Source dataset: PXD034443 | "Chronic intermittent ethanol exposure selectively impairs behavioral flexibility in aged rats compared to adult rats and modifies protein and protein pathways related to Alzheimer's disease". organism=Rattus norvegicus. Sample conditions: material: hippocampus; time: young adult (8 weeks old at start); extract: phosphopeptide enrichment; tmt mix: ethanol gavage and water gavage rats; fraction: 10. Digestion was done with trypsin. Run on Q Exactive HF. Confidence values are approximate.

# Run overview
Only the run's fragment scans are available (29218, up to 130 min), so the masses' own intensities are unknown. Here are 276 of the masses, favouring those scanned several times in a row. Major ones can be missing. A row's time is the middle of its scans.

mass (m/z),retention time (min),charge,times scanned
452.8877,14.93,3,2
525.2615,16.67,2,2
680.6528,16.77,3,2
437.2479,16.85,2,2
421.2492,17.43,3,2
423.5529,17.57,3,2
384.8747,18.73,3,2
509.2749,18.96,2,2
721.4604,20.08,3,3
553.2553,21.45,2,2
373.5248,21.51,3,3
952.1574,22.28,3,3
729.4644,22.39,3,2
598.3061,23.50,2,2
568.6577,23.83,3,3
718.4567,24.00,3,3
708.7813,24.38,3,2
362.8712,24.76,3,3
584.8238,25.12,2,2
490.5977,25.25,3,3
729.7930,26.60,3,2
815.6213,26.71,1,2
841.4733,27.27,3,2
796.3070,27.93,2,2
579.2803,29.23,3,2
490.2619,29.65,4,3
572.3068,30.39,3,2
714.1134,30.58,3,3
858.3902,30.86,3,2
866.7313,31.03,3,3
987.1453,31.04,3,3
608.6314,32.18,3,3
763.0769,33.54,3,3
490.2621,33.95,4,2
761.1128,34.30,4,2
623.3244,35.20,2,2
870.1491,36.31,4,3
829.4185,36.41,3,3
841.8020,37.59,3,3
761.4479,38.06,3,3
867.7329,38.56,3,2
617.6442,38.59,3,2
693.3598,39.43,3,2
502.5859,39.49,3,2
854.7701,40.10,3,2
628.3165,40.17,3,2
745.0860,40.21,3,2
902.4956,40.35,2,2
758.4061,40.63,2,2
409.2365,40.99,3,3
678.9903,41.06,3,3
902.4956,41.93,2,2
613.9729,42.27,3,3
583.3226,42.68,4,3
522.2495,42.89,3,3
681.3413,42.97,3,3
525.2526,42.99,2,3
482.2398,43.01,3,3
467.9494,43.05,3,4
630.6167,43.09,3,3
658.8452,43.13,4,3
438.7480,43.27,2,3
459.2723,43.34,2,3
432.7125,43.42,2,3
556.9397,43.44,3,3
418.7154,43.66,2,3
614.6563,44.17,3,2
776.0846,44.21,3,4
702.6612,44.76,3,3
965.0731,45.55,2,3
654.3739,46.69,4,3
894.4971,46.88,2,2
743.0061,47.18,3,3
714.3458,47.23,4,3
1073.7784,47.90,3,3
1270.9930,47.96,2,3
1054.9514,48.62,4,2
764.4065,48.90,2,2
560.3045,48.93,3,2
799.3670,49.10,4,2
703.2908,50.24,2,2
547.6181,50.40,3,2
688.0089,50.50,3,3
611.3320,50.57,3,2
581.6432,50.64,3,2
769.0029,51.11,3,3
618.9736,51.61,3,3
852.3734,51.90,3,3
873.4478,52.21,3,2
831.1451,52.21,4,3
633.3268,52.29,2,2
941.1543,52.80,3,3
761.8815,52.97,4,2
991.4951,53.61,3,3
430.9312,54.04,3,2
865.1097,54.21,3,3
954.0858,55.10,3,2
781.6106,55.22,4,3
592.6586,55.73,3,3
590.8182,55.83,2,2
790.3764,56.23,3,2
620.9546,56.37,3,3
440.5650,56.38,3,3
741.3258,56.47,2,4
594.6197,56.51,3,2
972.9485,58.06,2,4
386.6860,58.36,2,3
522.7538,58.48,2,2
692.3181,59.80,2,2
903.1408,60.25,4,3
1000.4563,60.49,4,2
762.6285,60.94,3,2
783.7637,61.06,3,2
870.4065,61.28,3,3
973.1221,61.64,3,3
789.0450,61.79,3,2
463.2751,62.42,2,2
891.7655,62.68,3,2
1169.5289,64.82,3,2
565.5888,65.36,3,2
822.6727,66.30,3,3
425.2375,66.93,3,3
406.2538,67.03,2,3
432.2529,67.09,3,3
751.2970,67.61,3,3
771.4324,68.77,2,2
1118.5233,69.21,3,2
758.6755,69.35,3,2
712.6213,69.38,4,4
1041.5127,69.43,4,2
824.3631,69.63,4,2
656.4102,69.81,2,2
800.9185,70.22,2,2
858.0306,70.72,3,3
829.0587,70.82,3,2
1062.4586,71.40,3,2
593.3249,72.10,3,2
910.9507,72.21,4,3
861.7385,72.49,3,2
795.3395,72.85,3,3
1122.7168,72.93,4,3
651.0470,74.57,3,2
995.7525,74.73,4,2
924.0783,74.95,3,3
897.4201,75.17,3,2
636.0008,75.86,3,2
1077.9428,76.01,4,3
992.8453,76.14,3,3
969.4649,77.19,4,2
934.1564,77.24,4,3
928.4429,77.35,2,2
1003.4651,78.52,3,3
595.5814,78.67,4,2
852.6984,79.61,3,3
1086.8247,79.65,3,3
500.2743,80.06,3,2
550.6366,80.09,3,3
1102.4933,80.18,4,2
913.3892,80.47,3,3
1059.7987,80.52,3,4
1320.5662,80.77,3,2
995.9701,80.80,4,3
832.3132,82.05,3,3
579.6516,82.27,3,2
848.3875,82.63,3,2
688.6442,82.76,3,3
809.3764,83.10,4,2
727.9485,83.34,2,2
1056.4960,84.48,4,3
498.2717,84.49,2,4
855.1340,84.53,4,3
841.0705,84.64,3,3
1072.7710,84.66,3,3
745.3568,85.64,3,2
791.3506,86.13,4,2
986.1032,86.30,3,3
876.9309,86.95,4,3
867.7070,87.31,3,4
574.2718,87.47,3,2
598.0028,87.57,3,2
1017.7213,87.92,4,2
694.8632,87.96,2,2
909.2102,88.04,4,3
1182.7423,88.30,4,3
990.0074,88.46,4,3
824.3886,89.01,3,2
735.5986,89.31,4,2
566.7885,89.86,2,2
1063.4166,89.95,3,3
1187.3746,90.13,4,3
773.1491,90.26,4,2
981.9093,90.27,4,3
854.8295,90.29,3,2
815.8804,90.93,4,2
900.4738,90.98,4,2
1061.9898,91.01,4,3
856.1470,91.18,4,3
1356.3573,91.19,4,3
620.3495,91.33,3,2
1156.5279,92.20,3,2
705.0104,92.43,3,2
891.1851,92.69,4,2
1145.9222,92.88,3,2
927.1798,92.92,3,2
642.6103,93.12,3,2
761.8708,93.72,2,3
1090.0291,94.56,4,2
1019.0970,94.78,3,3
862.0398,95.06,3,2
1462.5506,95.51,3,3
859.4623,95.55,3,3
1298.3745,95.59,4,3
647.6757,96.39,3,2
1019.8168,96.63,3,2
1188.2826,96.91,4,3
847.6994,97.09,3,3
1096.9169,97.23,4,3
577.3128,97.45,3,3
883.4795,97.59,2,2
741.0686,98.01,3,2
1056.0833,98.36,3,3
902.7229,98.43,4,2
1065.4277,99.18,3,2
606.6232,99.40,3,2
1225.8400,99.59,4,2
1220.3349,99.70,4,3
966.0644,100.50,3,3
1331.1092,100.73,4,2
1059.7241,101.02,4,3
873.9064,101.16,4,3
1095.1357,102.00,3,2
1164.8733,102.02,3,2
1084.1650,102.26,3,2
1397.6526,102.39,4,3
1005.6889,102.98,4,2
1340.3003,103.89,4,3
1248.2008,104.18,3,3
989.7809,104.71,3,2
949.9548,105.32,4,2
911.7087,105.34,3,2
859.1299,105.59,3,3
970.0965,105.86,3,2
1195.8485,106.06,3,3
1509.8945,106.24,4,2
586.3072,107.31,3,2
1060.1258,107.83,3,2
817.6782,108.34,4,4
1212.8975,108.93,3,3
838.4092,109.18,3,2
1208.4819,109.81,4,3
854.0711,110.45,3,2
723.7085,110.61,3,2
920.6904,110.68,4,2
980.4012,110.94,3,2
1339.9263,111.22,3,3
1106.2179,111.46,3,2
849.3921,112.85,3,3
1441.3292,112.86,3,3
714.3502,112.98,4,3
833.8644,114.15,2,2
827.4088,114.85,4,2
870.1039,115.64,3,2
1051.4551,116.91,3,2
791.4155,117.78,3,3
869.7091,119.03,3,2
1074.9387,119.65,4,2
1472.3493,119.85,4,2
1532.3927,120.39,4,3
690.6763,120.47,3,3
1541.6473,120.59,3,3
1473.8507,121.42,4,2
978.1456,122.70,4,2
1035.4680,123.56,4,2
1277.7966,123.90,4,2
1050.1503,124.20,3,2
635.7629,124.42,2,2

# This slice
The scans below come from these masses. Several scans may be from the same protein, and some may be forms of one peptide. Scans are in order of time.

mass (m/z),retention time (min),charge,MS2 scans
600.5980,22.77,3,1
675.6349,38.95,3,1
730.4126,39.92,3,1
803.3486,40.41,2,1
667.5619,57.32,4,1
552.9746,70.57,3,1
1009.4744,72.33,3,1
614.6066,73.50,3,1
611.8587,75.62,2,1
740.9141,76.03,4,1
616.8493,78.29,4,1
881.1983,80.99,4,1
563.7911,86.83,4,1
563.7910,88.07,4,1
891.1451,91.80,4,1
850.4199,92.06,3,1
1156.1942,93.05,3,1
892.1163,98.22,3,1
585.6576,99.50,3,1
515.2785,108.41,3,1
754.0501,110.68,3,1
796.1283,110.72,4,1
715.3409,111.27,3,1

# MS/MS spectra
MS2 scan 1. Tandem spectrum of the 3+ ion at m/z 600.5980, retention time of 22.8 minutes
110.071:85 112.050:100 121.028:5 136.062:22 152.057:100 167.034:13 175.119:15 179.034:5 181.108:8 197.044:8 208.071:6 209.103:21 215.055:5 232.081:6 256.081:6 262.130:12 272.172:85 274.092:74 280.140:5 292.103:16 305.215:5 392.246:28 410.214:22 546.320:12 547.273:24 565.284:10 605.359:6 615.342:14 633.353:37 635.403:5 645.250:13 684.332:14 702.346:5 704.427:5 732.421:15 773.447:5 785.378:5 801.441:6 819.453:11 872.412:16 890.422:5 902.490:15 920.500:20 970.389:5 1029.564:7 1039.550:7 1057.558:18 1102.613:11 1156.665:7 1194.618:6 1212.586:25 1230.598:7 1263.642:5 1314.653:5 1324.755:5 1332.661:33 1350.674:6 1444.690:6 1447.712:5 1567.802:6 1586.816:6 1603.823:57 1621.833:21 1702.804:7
Best match: [TMTpro]-SPGSVSTHHS[Phospho]S[Phospho]PR
Certainty: confident
Other possibilities: n/a
Peak assignments: immonium H at 110.071; y1 at 175.119; y2 at 272.172; cleaved tag at 305.215; b1 at 392.246; b3 at 546.320; a4 at 605.359; b4-H2O at 615.342; b4 at 633.353; y5-H3PO4 at 645.250; a5 at 704.427; b5 at 732.421; b6-H2O at 801.441; b6 at 819.453; b7-H2O at 902.490; b7 at 920.500; y8-H3PO4 at 970.389; a8 at 1029.564; b8-H2O at 1039.550; b8 at 1057.558; b9 at 1194.618; b10-H3PO4 at 1263.642

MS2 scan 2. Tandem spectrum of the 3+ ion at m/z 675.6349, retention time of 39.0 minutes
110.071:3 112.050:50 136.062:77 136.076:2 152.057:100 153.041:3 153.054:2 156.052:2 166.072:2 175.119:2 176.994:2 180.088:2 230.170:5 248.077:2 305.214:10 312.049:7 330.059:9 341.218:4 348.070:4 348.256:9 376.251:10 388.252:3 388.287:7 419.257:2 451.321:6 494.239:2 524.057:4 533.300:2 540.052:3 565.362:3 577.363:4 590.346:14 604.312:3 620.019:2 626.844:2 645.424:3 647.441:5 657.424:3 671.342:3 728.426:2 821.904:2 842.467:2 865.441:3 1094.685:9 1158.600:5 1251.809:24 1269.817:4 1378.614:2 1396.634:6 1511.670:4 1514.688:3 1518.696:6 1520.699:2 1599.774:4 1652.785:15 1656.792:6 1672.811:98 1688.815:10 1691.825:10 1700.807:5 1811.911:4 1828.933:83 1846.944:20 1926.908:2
Best match: [TMTpro]-NNS[Phospho]S[Phospho]C[Carbamidomethyl]RNYNK[TMTpro]
Certainty: fairly confident
Other possibilities: n/a
Peak assignments: immonium Y at 136.076; cleaved tag at 305.214; b1 at 419.257; y1 at 451.321; b2 at 533.300; y2 at 565.362; y3 at 728.426; y4 at 842.467; y6 at 1158.600

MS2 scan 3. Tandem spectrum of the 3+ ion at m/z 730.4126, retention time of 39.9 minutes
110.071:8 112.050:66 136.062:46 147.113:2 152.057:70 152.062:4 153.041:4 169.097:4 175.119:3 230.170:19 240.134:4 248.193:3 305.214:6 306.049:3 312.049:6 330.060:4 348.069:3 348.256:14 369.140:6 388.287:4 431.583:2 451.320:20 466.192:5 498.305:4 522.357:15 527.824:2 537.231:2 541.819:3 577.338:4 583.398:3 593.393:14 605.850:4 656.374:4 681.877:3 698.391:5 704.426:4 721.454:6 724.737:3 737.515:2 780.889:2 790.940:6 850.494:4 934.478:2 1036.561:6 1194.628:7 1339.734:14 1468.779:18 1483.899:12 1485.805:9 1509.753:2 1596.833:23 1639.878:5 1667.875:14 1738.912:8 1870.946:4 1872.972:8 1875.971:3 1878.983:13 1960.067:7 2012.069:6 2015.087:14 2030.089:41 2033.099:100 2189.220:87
Best match: [TMTpro]-K[TMTpro]EESAGEEQAAK[TMTpro]
Certainty: confident
Other possibilities: n/a
Peak assignments: cleaved tag at 305.214; y1 at 451.320; b3 2+ at 498.305; y2 at 522.357; b4 2+ at 541.819; b5 2+ at 577.338; y3 at 593.393; b6 2+ at 605.850; y4-NH3 at 704.426; y4 at 721.454; p-NH3 3+ at 724.737; b1 at 737.515; y5 at 850.494; y7 at 1036.561; y9 at 1194.628; b7 at 1339.734; b8 at 1468.779; b9 at 1596.833; a10 at 1639.878; b10 at 1667.875; b11 at 1738.912; p at 2189.220

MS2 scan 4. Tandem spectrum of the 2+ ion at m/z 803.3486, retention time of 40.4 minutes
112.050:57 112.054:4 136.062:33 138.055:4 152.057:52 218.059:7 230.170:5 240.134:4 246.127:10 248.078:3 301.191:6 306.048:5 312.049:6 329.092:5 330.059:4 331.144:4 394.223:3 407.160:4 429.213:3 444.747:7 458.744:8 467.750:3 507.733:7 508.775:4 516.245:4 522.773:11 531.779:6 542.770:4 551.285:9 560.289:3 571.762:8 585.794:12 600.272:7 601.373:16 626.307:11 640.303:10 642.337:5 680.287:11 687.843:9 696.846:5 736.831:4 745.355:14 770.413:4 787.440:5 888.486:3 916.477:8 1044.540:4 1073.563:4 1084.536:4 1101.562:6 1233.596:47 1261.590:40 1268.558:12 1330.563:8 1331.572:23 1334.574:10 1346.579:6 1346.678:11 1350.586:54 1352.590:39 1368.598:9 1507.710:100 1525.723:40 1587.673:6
Best match: [TMTpro]-RAS[Phospho]GEEQGC[Carbamidomethyl]LD
Certainty: confident
Other possibilities: n/a
Peak assignments: b5-H3PO4 2+ at 394.223; y3 at 407.160; b6-H3PO4 2+ at 458.744; b6 2+ at 507.733; b7-H3PO4 2+ at 522.773; b8-H3PO4 2+ at 551.285; b7 2+ at 571.762; b8 2+ at 600.272; b3-H3PO4 at 601.373; b9 2+ at 680.287; b10-H3PO4 2+ at 687.843; b10 2+ at 736.831; b5-H3PO4 at 787.440; b6-H3PO4 at 916.477; b7-H3PO4 at 1044.540; b8-H3PO4 at 1101.562; b9-H3PO4 at 1261.590

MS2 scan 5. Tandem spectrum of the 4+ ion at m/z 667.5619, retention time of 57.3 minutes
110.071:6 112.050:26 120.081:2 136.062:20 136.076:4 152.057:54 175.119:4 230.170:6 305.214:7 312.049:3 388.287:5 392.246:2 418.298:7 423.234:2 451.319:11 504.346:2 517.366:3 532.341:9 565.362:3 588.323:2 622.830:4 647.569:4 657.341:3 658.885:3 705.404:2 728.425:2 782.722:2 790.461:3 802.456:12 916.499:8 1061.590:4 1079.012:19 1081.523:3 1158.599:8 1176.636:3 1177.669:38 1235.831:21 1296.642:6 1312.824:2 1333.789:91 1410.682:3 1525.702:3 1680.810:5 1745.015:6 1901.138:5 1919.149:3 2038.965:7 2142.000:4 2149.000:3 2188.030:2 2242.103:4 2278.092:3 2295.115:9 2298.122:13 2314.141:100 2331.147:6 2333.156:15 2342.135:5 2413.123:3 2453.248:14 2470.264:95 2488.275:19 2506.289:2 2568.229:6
Relative to scan 2, this peptide measures about 642.34 Da heavier. Recurring here: scan 2's y1, y2, y3 and y6. Moved by the same mass: scan 2's b1 to 1061.590 (b7 here).
Best match: [TMTpro]-LVTGDRN[Deamidated]NS[Phospho]S[Phospho]C[Carbamidomethyl]RNYNK[TMTpro]
Certainty: tentative
Other possibilities: n/a
Peak assignments: immonium Y at 136.076; cleaved tag at 305.214; b1 at 418.298; y1 at 451.319; b2 at 517.366; y2 at 565.362; b8 2+ at 588.323; b9-H3PO4 2+ at 622.830; y3 at 728.425; b5 at 790.461; b7 at 1061.590; y6 at 1158.599

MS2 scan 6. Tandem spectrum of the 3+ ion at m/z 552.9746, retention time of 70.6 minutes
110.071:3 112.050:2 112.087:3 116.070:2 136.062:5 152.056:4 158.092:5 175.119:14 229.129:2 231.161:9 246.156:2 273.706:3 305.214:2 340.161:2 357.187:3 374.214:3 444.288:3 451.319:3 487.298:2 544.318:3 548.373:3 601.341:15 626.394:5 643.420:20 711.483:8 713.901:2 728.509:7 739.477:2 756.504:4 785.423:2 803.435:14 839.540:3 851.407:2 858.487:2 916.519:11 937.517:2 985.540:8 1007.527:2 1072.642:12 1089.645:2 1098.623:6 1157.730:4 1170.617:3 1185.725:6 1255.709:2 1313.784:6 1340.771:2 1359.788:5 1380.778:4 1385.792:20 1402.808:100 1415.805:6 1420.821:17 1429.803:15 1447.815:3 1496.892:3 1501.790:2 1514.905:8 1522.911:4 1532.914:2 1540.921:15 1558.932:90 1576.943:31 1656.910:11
Best match: [TMTpro]-RLS[Phospho]LTTGGIQAR
Certainty: confident
Other possibilities: n/a
Peak assignments: immonium R-NH3 at 112.087; y1-NH3 at 158.092; y1 at 175.119; y2-NH3 at 229.129; b1 2+ at 231.161; y2 at 246.156; cleaved tag at 305.214; y3-NH3 at 357.187; y3 at 374.214; y4 at 487.298; y5 at 544.318; y6 at 601.341; b3-H3PO4 at 643.420; b4-H3PO4 at 756.504; y8-H2O at 785.423; y8 at 803.435; y9 at 916.519; b5-H2O at 937.517; y10-H3PO4 at 985.540; b8-H3PO4 at 1072.642; y11-H3PO4 at 1098.623; b8 at 1170.617; b9-H3PO4 at 1185.725; b10-H3PO4 at 1313.784; p at 1656.910

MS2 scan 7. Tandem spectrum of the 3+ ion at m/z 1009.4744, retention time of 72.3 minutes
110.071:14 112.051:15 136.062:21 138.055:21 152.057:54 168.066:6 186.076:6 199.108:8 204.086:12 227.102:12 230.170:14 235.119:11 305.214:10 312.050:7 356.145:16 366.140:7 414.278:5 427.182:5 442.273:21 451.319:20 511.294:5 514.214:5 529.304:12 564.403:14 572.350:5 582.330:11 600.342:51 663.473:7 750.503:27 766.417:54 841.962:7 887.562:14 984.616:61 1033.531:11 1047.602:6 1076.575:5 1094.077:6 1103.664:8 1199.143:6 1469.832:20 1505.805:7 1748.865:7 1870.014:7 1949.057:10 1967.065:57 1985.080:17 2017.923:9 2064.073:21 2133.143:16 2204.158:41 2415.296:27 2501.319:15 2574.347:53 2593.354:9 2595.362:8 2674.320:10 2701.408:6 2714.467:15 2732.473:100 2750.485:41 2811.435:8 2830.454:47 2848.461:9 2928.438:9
Best match: [TMTpro]-HSAPS[Phospho]PPVS[Phospho]VGS[Phospho]EEHPHSVLK[TMTpro]
Certainty: fairly confident
Other possibilities: n/a
Peak assignments: immonium H at 110.071; cleaved tag at 305.214; int. VS[Phospho]V at 366.140; a1 at 414.278; b1 at 442.273; y1 at 451.319; b2-H2O at 511.294; b2 at 529.304; y2 at 564.403; a3 at 572.350; b3-H2O at 582.330; b3 at 600.342; y3 at 663.473; y4 at 750.503; b5-H3PO4 at 766.417; y5 at 887.562; y6 at 984.616; y7-H2O at 1103.664; y11-H3PO4 at 1505.805

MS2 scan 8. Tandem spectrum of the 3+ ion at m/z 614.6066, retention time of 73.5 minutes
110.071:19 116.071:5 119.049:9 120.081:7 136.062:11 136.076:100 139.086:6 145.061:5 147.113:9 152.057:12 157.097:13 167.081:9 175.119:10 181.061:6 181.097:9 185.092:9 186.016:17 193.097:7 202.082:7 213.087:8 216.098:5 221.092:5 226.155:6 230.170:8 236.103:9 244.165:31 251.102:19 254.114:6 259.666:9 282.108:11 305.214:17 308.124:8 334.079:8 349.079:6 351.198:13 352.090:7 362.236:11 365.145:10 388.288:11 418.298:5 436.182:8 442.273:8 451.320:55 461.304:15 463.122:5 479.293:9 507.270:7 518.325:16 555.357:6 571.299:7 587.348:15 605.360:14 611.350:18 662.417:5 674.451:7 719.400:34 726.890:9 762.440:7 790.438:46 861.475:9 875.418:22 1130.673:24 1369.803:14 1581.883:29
Best match: [TMTpro]-GVGSNAATSQMAGGYS[Phospho]
Certainty: confident
Other possibilities: n/a
Peak assignments: immonium Y at 136.076; y1 at 186.016; y2-H3PO4 at 251.102; cleaved tag at 305.214; y3-H3PO4 at 308.124; y2 at 349.079; b1 at 362.236; y4-H3PO4 at 365.145; y5-H3PO4 at 436.182; b2 at 461.304; y4 at 463.122; b3 at 518.325; b4-H2O at 587.348; b4 at 605.360; b5 at 719.400; a6 at 762.440; b6 at 790.438; b7 at 861.475

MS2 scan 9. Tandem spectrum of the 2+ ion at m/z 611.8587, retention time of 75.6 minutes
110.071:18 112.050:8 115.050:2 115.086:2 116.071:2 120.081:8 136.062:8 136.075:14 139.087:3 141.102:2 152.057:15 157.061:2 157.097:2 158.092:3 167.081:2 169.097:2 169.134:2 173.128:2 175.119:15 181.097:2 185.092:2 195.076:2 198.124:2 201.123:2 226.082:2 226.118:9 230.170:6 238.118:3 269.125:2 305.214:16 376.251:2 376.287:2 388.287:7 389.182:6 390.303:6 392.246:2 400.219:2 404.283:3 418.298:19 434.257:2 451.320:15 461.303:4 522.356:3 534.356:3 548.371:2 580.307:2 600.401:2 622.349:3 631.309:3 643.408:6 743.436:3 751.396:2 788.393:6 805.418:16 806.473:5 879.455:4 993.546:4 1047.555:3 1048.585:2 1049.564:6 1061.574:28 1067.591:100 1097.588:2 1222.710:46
Best match: [TMTpro]-LPQYLER
Certainty: fairly confident
Other possibilities: n/a
Peak assignments: immonium Y at 136.075; y1-NH3 at 158.092; y1 at 175.119; cleaved tag at 305.214; int. PQY at 389.182; a1 at 390.303; y3-NH3 at 400.219; b1 at 418.298; y4 at 580.307; int. PQYLE at 631.309; b3 at 643.408; y6-NH3 at 788.393; y6 at 805.418; b4 at 806.473; p at 1222.710

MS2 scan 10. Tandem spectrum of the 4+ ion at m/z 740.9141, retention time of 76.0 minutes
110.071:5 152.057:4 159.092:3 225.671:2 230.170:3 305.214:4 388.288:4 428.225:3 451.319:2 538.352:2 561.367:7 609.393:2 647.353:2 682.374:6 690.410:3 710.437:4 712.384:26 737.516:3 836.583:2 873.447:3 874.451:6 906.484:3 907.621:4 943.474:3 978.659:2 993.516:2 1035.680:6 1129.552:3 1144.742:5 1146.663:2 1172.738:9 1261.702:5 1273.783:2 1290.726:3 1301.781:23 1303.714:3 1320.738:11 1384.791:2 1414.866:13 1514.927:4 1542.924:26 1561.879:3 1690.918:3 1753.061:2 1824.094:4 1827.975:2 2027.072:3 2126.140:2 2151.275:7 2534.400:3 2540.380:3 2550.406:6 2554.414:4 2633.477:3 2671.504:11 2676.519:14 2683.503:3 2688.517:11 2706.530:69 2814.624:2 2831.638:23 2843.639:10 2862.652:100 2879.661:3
Best match: [TMTpro]-K[TMTpro]VAAGHELQPLAIVDQRPS[Phospho]SR
Certainty: tentative
Other possibilities: [TMTpro]-K[TMTpro]VAAGHELQPLAIVDQRPSS[Phospho]R, tentative
Localization is not certain.
Peak assignments under the best match: immonium H at 110.071; cleaved tag at 305.214; y4-H3PO4 at 428.225; y6-H3PO4 at 712.384; b1 at 737.516; b2 at 836.583; b3 at 907.621; b4 at 978.659; b5 at 1035.680; a6 at 1144.742; b6 at 1172.738; a7 at 1273.783; b7 at 1301.781; y12-H3PO4 at 1320.738; b8 at 1414.866; a9 at 1514.927; b9 at 1542.924; y14-H3PO4 at 1561.879; y15-H3PO4 at 1690.918; b11 at 1753.061; b12 at 1824.094; y16-H3PO4 at 1827.975; y19-H3PO4 at 2027.072; y20-H3PO4 at 2126.140; b15 at 2151.275

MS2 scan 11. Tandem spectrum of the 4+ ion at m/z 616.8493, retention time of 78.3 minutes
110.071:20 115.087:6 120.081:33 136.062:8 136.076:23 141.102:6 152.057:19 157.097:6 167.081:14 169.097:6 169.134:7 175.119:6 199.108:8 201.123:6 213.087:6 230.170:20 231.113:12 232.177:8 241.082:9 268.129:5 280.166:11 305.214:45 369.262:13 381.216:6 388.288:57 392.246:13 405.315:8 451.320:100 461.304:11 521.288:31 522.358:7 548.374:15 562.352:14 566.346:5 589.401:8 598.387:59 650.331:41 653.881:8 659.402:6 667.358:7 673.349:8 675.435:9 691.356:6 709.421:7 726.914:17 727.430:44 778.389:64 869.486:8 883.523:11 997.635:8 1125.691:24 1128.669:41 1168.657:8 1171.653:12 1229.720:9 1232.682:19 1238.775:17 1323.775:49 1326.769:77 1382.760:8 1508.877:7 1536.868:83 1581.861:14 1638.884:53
Best match: [TMTpro]-SEEQLK[TMTpro]EEGVEFK[TMTpro]
Certainty: confident
Other possibilities: n/a
Peak assignments: immonium F at 120.081; int. GV at 157.097; cleaved tag at 305.214; b1 at 392.246; y1 at 451.320; b2 at 521.288; int. K[TMTpro]E at 562.352; y2 at 598.387; b3 at 650.331; b6-NH3 2+ at 653.881; int. LK[TMTpro]E at 675.435; y3-H2O at 709.421; b7 2+ at 726.914; y3 at 727.430; b4 at 778.389; b10 2+ at 869.486; y5 at 883.523; p 2+ at 1232.682; b6 at 1323.775; b8 at 1581.861; b9 at 1638.884

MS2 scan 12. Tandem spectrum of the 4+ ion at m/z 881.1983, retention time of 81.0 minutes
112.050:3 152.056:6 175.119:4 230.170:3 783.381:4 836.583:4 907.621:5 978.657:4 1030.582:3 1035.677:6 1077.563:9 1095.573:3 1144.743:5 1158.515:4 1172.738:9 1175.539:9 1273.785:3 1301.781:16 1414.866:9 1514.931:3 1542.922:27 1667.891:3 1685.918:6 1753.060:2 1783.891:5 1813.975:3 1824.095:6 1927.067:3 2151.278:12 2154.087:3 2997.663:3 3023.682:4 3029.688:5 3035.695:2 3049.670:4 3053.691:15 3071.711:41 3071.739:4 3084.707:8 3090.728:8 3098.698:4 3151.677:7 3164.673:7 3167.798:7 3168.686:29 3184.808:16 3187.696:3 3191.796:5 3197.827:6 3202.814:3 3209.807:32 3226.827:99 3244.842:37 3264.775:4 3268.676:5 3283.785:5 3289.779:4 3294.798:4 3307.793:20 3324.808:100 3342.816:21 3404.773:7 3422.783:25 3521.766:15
Best match: [TMTpro]-K[TMTpro]VAAGHELQPLAIVDQRPS[Phospho]S[Phospho]RASS[Phospho]R
Certainty: doubtful
Other possibilities: [TMTpro]-K[TMTpro]VAAGHELQPLAIVDQRPSS[Phospho]RAS[Phospho]S[Phospho]R, doubtful; [TMTpro]-K[TMTpro]VAAGHELQPLAIVDQRPS[Phospho]S[Phospho]RAS[Phospho]SR, doubtful; [TMTpro]-K[TMTpro]VAAGHELQPLAIVDQRPS[Phospho]SRAS[Phospho]S[Phospho]R, doubtful
Localization is not certain.
Peak assignments under the best match: y1 at 175.119; b2 at 836.583; b3 at 907.621; b4 at 978.657; b5 at 1035.677; a6 at 1144.743; b6 at 1172.738; a7 at 1273.785; b7 at 1301.781; b8 at 1414.866; a9 at 1514.931; b9 at 1542.922; b11 at 1753.060; b12 at 1824.095; b15 at 2151.278; p at 3521.766

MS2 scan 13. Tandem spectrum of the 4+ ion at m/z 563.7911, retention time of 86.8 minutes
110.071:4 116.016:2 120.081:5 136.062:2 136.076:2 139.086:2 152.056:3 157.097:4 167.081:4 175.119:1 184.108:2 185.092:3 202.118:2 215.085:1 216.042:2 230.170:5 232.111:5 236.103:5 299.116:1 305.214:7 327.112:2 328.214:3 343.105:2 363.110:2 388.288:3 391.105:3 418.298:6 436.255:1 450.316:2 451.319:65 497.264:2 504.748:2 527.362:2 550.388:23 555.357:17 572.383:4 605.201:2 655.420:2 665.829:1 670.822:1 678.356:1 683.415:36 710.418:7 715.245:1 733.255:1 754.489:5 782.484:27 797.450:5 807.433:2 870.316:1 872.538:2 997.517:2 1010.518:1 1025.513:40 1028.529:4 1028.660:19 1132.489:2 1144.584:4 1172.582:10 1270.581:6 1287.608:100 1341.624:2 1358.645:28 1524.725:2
Best match: [TMTpro]-LHQVY[Phospho]FDAPSC[Carbamidomethyl]VK[TMTpro]
Certainty: confident
Other possibilities: n/a
Peak assignments: immonium H at 110.071; immonium F at 120.081; immonium Y at 136.076; int. PS-CO at 157.097; int. PS-H2O at 167.081; int. PS at 185.092; immonium Y(ph) at 216.042; cleaved tag at 305.214; int. VY[Phospho] at 343.105; int. Y[Phospho]F-CO at 363.110; int. Y[Phospho]F at 391.105; b1 at 418.298; y1 at 451.319; b5-NH3 2+ at 504.748; a2 at 527.362; y2 at 550.388; b2 at 555.357; int. VY[Phospho]FD at 605.201; a3 at 655.420; b8-H2O 2+ at 670.822; b3 at 683.415; y3 at 710.418; a4 at 754.489; b4 at 782.484; y4 at 797.450; a5 at 997.517; b5 at 1025.513; a6 at 1144.584; b6 at 1172.582; b7-NH3 at 1270.581; b7 at 1287.608; b8-NH3 at 1341.624; b8 at 1358.645; b10-H2O at 1524.725

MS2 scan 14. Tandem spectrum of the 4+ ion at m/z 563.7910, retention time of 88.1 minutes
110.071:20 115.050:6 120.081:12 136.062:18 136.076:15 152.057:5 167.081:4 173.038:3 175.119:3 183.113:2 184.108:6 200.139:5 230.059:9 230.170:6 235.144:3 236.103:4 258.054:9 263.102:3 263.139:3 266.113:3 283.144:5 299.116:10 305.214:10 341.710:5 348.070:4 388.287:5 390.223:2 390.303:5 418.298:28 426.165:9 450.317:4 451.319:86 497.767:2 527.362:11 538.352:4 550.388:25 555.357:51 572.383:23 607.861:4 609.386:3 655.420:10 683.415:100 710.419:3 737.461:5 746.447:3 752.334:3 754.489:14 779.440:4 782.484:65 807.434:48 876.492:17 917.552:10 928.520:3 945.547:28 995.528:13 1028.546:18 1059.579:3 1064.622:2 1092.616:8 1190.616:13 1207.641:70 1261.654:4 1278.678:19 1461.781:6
Same precursor as scan 13. A modification may sit on another residue here, which would move the fragments between the two sites. Recurring here: that scan's b1, b2, b3, b4, y1, y2 and y3.
Best match: [TMTpro]-LHQVYFDAPS[Phospho]C[Carbamidomethyl]VK[TMTpro]
Certainty: confident
Other possibilities: n/a
Peak assignments: immonium H at 110.071; immonium F at 120.081; immonium Y at 136.076; int. VY-CO at 235.144; int. FD at 263.102; int. VY at 263.139; cleaved tag at 305.214; y4-H3PO4 2+ at 390.223; a1 at 390.303; b1 at 418.298; int. YFD at 426.165; y1 at 451.319; a2 at 527.362; y2 at 550.388; b2 at 555.357; a3 at 655.420; b3 at 683.415; y3 at 710.419; a4 at 754.489; y4-H3PO4 at 779.440; b4 at 782.484; y5-H3PO4 at 876.492; a5 at 917.552; b5-NH3 at 928.520; b5 at 945.547; a6 at 1064.622; b6 at 1092.616; b7-NH3 at 1190.616; b7 at 1207.641; b8-NH3 at 1261.654; b8 at 1278.678

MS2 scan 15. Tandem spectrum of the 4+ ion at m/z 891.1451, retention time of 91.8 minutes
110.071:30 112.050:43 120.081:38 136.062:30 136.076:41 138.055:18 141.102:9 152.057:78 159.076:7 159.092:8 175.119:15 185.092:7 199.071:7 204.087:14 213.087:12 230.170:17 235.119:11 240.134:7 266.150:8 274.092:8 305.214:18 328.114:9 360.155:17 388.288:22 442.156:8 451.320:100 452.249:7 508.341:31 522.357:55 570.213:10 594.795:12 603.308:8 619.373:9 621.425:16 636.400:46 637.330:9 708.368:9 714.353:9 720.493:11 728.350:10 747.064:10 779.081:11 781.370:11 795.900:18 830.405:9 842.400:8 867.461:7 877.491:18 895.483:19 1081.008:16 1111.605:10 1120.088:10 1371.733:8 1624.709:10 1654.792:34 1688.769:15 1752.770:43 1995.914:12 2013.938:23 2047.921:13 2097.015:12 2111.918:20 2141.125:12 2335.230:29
Best match: [TMTpro]-M[Oxidation]GQAGS[Phospho]TIS[Phospho]NSHAQPFDFPDDNQNAK[TMTpro]
Certainty: doubtful
Other possibilities: [TMTpro]-M[Oxidation]GQAGS[Phospho]TISNS[Phospho]HAQPFDFPDDNQNAK[TMTpro], doubtful; [TMTpro]-M[Oxidation]GQAGS[Phospho]T[Phospho]ISNSHAQPFDFPDDNQNAK[TMTpro], doubtful; [TMTpro]-M[Oxidation]GQAGST[Phospho]ISNS[Phospho]HAQPFDFPDDNQNAK[TMTpro], doubtful
Localization is not certain.
Peak assignments under the best match: immonium H at 110.071; immonium F at 120.081; cleaved tag at 305.214; int. PDD at 328.114; int. PFD at 360.155; int. PDDN at 442.156; y1 at 451.320; b1 at 452.249; y2 at 522.357; int. PDDNQ at 570.213; y8-NH3 2+ at 594.795; y8 2+ at 603.308; y3-NH3 at 619.373; y3 at 636.400; b3 at 637.330; b4 at 708.368; b13-H3PO4 at 1624.709; b14-H3PO4 at 1752.770; b17-H3PO4 at 2111.918

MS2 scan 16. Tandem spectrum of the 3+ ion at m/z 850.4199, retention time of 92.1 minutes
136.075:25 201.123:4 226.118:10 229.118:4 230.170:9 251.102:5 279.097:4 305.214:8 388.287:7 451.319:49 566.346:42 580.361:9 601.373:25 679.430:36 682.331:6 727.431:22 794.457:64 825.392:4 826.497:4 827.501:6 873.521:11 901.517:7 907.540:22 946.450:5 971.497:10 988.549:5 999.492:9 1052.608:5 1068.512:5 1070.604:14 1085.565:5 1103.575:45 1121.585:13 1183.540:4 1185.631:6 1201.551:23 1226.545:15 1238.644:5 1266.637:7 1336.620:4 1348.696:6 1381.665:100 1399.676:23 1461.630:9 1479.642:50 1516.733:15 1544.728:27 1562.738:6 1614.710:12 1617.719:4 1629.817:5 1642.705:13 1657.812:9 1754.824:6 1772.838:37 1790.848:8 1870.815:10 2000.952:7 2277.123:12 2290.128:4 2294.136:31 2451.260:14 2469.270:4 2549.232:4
Best match: [TMTpro]-RAS[Phospho]GSGVSDYDYLDLDK[TMTpro]
Certainty: leaning
Other possibilities: [TMTpro]-RASGS[Phospho]GVSDYDYLDLDK[TMTpro], doubtful
Localization is not certain.
Peak assignments under the best match: immonium Y at 136.075; int. LD-CO at 201.123; int. LD at 229.118; int. DY-CO at 251.102; int. DY at 279.097; cleaved tag at 305.214; y1 at 451.319; y2 at 566.346; b3-H3PO4 at 601.373; y3 at 679.430; y4 at 794.457; b5-H2O at 825.392; b7-H3PO4 at 901.517; y5 at 907.540; a7 at 971.497; b8-H3PO4 at 988.549; b7 at 999.492; b8-H2O at 1068.512; y6 at 1070.604; b9-H3PO4 at 1103.575; b9-H2O at 1183.540; y7 at 1185.631; b9 at 1201.551; b10-H3PO4 at 1266.637; y8 at 1348.696; b11-H3PO4 at 1381.665; b11-H2O at 1461.630; b11 at 1479.642; b12-H3PO4 at 1544.728; a12 at 1614.710; b12 at 1642.705; b13-H3PO4 at 1657.812; b14-H3PO4 at 1772.838; b14 at 1870.815; b16-H3PO4 at 2000.952; p at 2549.232

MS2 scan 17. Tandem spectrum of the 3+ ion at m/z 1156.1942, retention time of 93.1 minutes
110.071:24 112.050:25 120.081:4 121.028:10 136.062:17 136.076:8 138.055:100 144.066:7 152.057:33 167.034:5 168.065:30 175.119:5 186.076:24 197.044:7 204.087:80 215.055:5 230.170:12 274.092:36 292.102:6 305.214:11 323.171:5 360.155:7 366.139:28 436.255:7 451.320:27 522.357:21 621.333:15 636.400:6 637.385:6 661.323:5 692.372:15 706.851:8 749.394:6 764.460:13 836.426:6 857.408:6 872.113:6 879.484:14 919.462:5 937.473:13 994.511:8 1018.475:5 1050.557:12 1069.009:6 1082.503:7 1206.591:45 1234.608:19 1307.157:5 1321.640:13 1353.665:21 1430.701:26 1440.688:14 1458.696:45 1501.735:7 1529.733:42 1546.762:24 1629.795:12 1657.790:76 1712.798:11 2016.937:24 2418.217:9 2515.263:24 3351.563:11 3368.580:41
Best match: [TMTpro]-MGQAGSTIS[Phospho]NSHAQPFDFPDDN[Deamidated]QNAK[TMTpro]
Certainty: leaning
Other possibilities: [TMTpro]-MGQAGSTIS[Phospho]N[Deamidated]SHAQPFDFPDDNQNAK[TMTpro], doubtful
Peak assignments under the best match: immonium H at 110.071; immonium F at 120.081; cleaved tag at 305.214; int. PFD at 360.155; b1 at 436.255; y1 at 451.320; y2 at 522.357; b3 at 621.333; y3 at 636.400; b4 at 692.372; b5 at 749.394; y4 at 764.460; b6 at 836.426; y5 at 879.484; b7-H2O at 919.462; b7 at 937.473; y6 at 994.511; b8 at 1050.557; y8 at 1206.591; y9 at 1353.665; y12 at 1712.798

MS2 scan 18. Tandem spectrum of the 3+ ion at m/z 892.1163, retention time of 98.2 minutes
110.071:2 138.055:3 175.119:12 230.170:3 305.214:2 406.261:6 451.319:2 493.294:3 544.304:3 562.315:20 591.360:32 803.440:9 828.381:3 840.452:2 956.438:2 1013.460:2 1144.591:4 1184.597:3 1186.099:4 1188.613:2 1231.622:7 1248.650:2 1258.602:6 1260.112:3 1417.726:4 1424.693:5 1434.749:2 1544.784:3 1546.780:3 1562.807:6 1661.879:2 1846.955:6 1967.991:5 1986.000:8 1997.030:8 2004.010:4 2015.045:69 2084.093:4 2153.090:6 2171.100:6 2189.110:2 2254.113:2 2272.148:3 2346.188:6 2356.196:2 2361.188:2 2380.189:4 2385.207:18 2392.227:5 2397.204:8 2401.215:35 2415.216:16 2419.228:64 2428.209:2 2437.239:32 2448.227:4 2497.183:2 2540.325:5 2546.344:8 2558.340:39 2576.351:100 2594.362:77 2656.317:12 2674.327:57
Best match: [TMTpro]-TSS[Phospho]PAQGVGASVSAMRPDLGFVR
Certainty: confident
Other possibilities: n/a
Peak assignments: y1 at 175.119; cleaved tag at 305.214; b1 at 406.261; b2 at 493.294; b3-H3PO4 at 562.315; y5 at 591.360; y7 at 803.440; b5 at 828.381; b6 at 956.438; b7 at 1013.460; y10-NH3 at 1144.591; y11-NH3 at 1231.622; y11 at 1248.650; y13-NH3 at 1417.726; y13 at 1434.749; y15-H2O at 1544.784; y15 at 1562.807; y16 at 1661.879; y18 at 1846.955; b18-H3PO4 at 1986.000; y20-H2O at 1997.030; y20 at 2015.045; y22-H3PO4 at 2171.100; p at 2674.327

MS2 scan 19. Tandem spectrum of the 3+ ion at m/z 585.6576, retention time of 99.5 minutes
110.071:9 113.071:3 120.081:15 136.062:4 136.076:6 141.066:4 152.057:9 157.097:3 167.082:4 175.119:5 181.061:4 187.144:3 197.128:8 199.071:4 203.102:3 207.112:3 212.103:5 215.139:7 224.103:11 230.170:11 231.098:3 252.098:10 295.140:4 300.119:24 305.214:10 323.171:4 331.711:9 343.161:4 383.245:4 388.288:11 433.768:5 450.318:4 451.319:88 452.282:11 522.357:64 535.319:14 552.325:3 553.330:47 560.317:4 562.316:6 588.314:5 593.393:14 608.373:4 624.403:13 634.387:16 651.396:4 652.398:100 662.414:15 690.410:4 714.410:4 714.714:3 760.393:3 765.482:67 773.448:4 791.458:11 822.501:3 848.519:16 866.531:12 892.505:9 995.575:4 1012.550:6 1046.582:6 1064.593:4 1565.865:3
Best match: [TMTpro]-FTVLTES[Phospho]AAK[TMTpro]
Certainty: confident
Other possibilities: n/a
Peak assignments: immonium F at 120.081; int. LT-CO at 187.144; int. LT-H2O at 197.128; int. TE-CO at 203.102; int. LT at 215.139; int. TE at 231.098; cleaved tag at 305.214; y4-H3PO4 2+ at 331.711; y1 at 451.319; b1 at 452.282; y2 at 522.357; b2-H2O at 535.319; b2 at 553.330; y3 at 593.393; a3 at 624.403; b3-H2O at 634.387; b3 at 652.398; y4-H3PO4 at 662.414; y4 at 760.393; b4 at 765.482; y5-H3PO4 at 791.458; b5-H2O at 848.519; b5 at 866.531; y6-H3PO4 at 892.505; b6 at 995.575; b7-H3PO4 at 1064.593

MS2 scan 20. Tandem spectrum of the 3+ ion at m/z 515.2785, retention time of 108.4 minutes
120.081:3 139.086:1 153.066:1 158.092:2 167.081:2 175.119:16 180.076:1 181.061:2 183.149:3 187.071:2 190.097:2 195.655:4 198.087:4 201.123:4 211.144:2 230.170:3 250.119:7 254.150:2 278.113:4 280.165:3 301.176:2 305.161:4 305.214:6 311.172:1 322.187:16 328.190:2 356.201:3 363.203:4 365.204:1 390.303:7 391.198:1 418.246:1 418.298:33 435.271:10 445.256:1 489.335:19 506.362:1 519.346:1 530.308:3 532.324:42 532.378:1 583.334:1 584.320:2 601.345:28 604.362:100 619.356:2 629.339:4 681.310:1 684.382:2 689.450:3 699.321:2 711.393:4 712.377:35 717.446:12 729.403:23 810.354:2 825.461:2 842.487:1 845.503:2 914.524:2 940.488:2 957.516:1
Best match: [TMTpro]-IADLQS[Phospho]PLFR
Certainty: confident
Other possibilities: n/a
Peak assignments: immonium F at 120.081; y1-NH3 at 158.092; y1 at 175.119; int. PL-CO at 183.149; int. AD at 187.071; int. PL at 211.144; y5-H3PO4 2+ at 301.176; y2-NH3 at 305.161; cleaved tag at 305.214; y2 at 322.187; y6-H3PO4 2+ at 365.204; a1 at 390.303; y3-NH3 at 418.246; b1 at 418.298; y3 at 435.271; b2 at 489.335; y4 at 532.324; y5-H3PO4 at 601.345; b3 at 604.362; y5-H2O at 681.310; a4 at 689.450; y5 at 699.321; b4 at 717.446; y6-H3PO4 at 729.403; y6-NH3 at 810.354; y7-H3PO4 at 842.487; b5 at 845.503; b6-H3PO4 at 914.524; y8-H3PO4 at 957.516

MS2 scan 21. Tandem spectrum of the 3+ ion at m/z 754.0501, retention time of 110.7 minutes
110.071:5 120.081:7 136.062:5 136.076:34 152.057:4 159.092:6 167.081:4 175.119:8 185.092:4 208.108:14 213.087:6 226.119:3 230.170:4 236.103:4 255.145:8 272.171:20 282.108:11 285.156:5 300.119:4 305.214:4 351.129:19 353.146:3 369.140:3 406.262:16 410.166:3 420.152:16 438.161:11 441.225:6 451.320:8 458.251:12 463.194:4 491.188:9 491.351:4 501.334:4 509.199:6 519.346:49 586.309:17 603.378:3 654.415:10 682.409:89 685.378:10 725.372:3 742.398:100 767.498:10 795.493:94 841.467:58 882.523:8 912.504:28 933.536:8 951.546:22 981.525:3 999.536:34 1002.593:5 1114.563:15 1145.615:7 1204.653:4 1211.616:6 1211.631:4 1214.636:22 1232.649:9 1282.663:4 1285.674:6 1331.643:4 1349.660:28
Best match: [TMTpro]-TIYLSS[Phospho]PDSAVGVQWPR
Certainty: confident
Other possibilities: n/a
Peak assignments: immonium Y at 136.076; immonium W at 159.092; y1 at 175.119; int. PD-CO at 185.092; int. PD at 213.087; y2-NH3 at 255.145; y2 at 272.171; int. PDS-H2O at 282.108; int. GVQ at 285.156; int. PDS at 300.119; cleaved tag at 305.214; b1 at 406.262; y3-NH3 at 441.225; y3 at 458.251; a2 at 491.351; b2-H2O at 501.334; b2 at 519.346; y4 at 586.309; a3 at 654.415; b3 at 682.409; y5 at 685.378; y6-NH3 at 725.372; y6 at 742.398; a4 at 767.498; b4 at 795.493; y7 at 841.467; b5 at 882.523; y8 at 912.504; b6-H3PO4 at 951.546; y9-H2O at 981.525; y9 at 999.536; y10 at 1114.563; y11 at 1211.616

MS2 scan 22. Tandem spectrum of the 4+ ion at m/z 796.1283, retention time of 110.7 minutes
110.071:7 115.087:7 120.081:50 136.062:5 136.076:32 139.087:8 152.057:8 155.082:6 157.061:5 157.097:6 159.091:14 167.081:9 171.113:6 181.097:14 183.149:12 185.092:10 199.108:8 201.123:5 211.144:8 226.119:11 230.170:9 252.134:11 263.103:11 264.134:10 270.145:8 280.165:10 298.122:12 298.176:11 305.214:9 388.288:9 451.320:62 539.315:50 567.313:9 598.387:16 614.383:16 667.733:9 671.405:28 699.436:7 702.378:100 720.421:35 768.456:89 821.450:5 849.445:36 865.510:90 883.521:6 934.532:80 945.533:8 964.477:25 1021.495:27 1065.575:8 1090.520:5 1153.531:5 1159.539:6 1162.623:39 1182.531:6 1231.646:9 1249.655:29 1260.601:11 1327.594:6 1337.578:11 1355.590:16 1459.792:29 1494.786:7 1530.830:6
Best match: [TMTpro]-YAYFN[Deamidated]GC[Carbamidomethyl]SSPTAPLSPMS[Phospho]PPGYK[TMTpro]
Certainty: fairly confident
Other possibilities: n/a
Peak assignments: immonium F at 120.081; immonium Y at 136.076; int. PG at 155.082; int. SP-CO at 157.097; int. SP-H2O at 167.081; int. PT-CO at 171.113; int. PT-H2O at 181.097; int. PL-CO at 183.149; int. SP at 185.092; int. PT at 199.108; int. LS at 201.123; int. PL at 211.144; int. PPG at 252.134; int. FN[Deamidated] at 263.103; int. PTA at 270.145; int. PLS-H2O at 280.165; int. PLS at 298.176; cleaved tag at 305.214; y1 at 451.320; b2 at 539.315; int. PTAPLS at 567.313; y2 at 614.383; y3 at 671.405; b3 at 702.378; y4 at 768.456; a4 at 821.450; b4 at 849.445; y5 at 865.510; y6-H3PO4 at 934.532; b5 at 964.477; b6 at 1021.495; y7-H3PO4 at 1065.575; y8-H3PO4 at 1162.623; y9-H3PO4 at 1249.655; y8 at 1260.601; a9 at 1327.594; b9-H2O at 1337.578; b9 at 1355.590; y11-H3PO4 at 1459.792; y12-H3PO4 at 1530.830

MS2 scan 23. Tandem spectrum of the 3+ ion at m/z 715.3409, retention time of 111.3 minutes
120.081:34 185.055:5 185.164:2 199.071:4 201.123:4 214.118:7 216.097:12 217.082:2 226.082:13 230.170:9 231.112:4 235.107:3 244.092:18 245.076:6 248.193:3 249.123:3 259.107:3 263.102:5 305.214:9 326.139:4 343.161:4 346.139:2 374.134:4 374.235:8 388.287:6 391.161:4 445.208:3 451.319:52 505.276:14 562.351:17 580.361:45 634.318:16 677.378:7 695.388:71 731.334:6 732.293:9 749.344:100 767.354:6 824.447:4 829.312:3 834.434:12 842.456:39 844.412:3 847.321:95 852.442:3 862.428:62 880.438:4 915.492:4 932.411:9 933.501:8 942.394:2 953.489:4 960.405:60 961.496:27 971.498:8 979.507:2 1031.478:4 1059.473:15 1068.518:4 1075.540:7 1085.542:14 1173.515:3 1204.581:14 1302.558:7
Best match: [TMTpro]-S[Phospho]MEDLVNEFDEK[TMTpro]
Certainty: confident
Other possibilities: n/a
Peak assignments: immonium F at 120.081; int. VN at 214.118; int. NE-CO at 216.097; int. ED-CO at 217.082; int. NE-H2O at 226.082; int. FD-CO at 235.107; int. NE at 244.092; int. ED at 245.076; int. FD at 263.102; cleaved tag at 305.214; int. VNE at 343.161; int. NEF at 391.161; y1 at 451.319; b2-H3PO4 at 505.276; y2-H2O at 562.351; y2 at 580.361; b3-H3PO4 at 634.318; y3-H2O at 677.378; y3 at 695.388; b3 at 732.293; b4-H3PO4 at 749.344; y4-H2O at 824.447; b4-H2O at 829.312; y4 at 842.456; b4 at 847.321; b5-H3PO4 at 862.428; a5 at 932.411; b5-H2O at 942.394; y5-H2O at 953.489; b5 at 960.405; b6-H3PO4 at 961.496; y5 at 971.498; a6 at 1031.478; b6 at 1059.473; y6-NH3 at 1068.518; b7-H3PO4 at 1075.540; y6 at 1085.542; b7 at 1173.515; b8-H3PO4 at 1204.581; b8 at 1302.558

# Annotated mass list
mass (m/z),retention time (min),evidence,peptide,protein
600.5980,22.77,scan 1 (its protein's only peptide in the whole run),[TMTpro]-SPGSVSTHHS[Phospho]S[Phospho]PR,Magi2 (rests on one peptide)
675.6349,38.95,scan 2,[TMTpro]-NNS[Phospho]S[Phospho]C[Carbamidomethyl]RNYNK[TMTpro],Gja1
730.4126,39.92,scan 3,[TMTpro]-K[TMTpro]EESAGEEQAAK[TMTpro],Nefl
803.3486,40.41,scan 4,[TMTpro]-RAS[Phospho]GEEQGC[Carbamidomethyl]LD,Purg
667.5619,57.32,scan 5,[TMTpro]-LVTGDRN[Deamidated]NS[Phospho]S[Phospho]C[Carbamidomethyl]RNYNK[TMTpro] (uncertain),"Gja1, if the peptide is right"
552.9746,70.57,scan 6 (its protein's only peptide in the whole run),[TMTpro]-RLS[Phospho]LTTGGIQAR,Bcar3 (rests on one peptide)
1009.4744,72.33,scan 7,[TMTpro]-HSAPS[Phospho]PPVS[Phospho]VGS[Phospho]EEHPHSVLK[TMTpro],Purg
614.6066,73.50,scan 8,[TMTpro]-GVGSNAATSQMAGGYS[Phospho],Pllp
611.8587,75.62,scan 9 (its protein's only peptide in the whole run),[TMTpro]-LPQYLER,Mrps27 (rests on one peptide)
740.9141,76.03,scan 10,[TMTpro]-K[TMTpro]VAAGHELQPLAIVDQRPS[Phospho]SR (site uncertain),Gja1
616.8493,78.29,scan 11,[TMTpro]-SEEQLK[TMTpro]EEGVEFK[TMTpro],Dld
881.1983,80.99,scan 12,[TMTpro]-K[TMTpro]VAAGHELQPLAIVDQRPS[Phospho]S[Phospho]RASS[Phospho]R (site uncertain),Gja1
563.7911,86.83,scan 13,[TMTpro]-LHQVY[Phospho]FDAPSC[Carbamidomethyl]VK[TMTpro],Syp
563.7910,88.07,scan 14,[TMTpro]-LHQVYFDAPS[Phospho]C[Carbamidomethyl]VK[TMTpro],Syp
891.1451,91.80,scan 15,[TMTpro]-M[Oxidation]GQAGS[Phospho]TIS[Phospho]NSHAQPFDFPDDNQNAK[TMTpro] (only a guess),"Gja1, if the peptide is right"
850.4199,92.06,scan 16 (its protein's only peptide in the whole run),[TMTpro]-RAS[Phospho]GSGVSDYDYLDLDK[TMTpro] (site uncertain),Trim9 (rests on one peptide)
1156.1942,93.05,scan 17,[TMTpro]-MGQAGSTIS[Phospho]NSHAQPFDFPDDN[Deamidated]QNAK[TMTpro] (uncertain),Gja1
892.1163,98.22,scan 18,[TMTpro]-TSS[Phospho]PAQGVGASVSAMRPDLGFVR,Pllp
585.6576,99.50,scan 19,[TMTpro]-FTVLTES[Phospho]AAK[TMTpro],Nefl
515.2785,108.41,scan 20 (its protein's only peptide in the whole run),[TMTpro]-IADLQS[Phospho]PLFR,Sacs (rests on one peptide)
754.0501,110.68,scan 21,[TMTpro]-TIYLSS[Phospho]PDSAVGVQWPR,Prag1
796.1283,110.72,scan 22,[TMTpro]-YAYFN[Deamidated]GC[Carbamidomethyl]SSPTAPLSPMS[Phospho]PPGYK[TMTpro],Gja1
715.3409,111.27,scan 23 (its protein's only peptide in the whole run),[TMTpro]-S[Phospho]MEDLVNEFDEK[TMTpro],Fez1 (rests on one peptide)

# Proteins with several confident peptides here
- Scans 2, 10, 12, 17 and 22: 5 peptides of Gap junction alpha-1 protein (Gja1, P08050). These scans cover residues 265-287, 294-303 and 320-370 of its 382 residues. Scans 5 and 15 may belong here too.
- Scans 3 and 19: 2 peptides of Neurofilament light polypeptide (Nefl, P19527). These scans cover residues 285-294 and 528-539 of its 542 residues.
- Scans 4 and 7: 2 peptides of Purine-rich element-binding protein gamma (Purg, A6IVT5). These scans cover residues 156-176 and 341-351 of its 351 residues.
- Scans 8 and 18: 2 peptides of Plasmolipin (Pllp, P47987). These scans cover residues 12-34 and 167-182 of its 182 residues.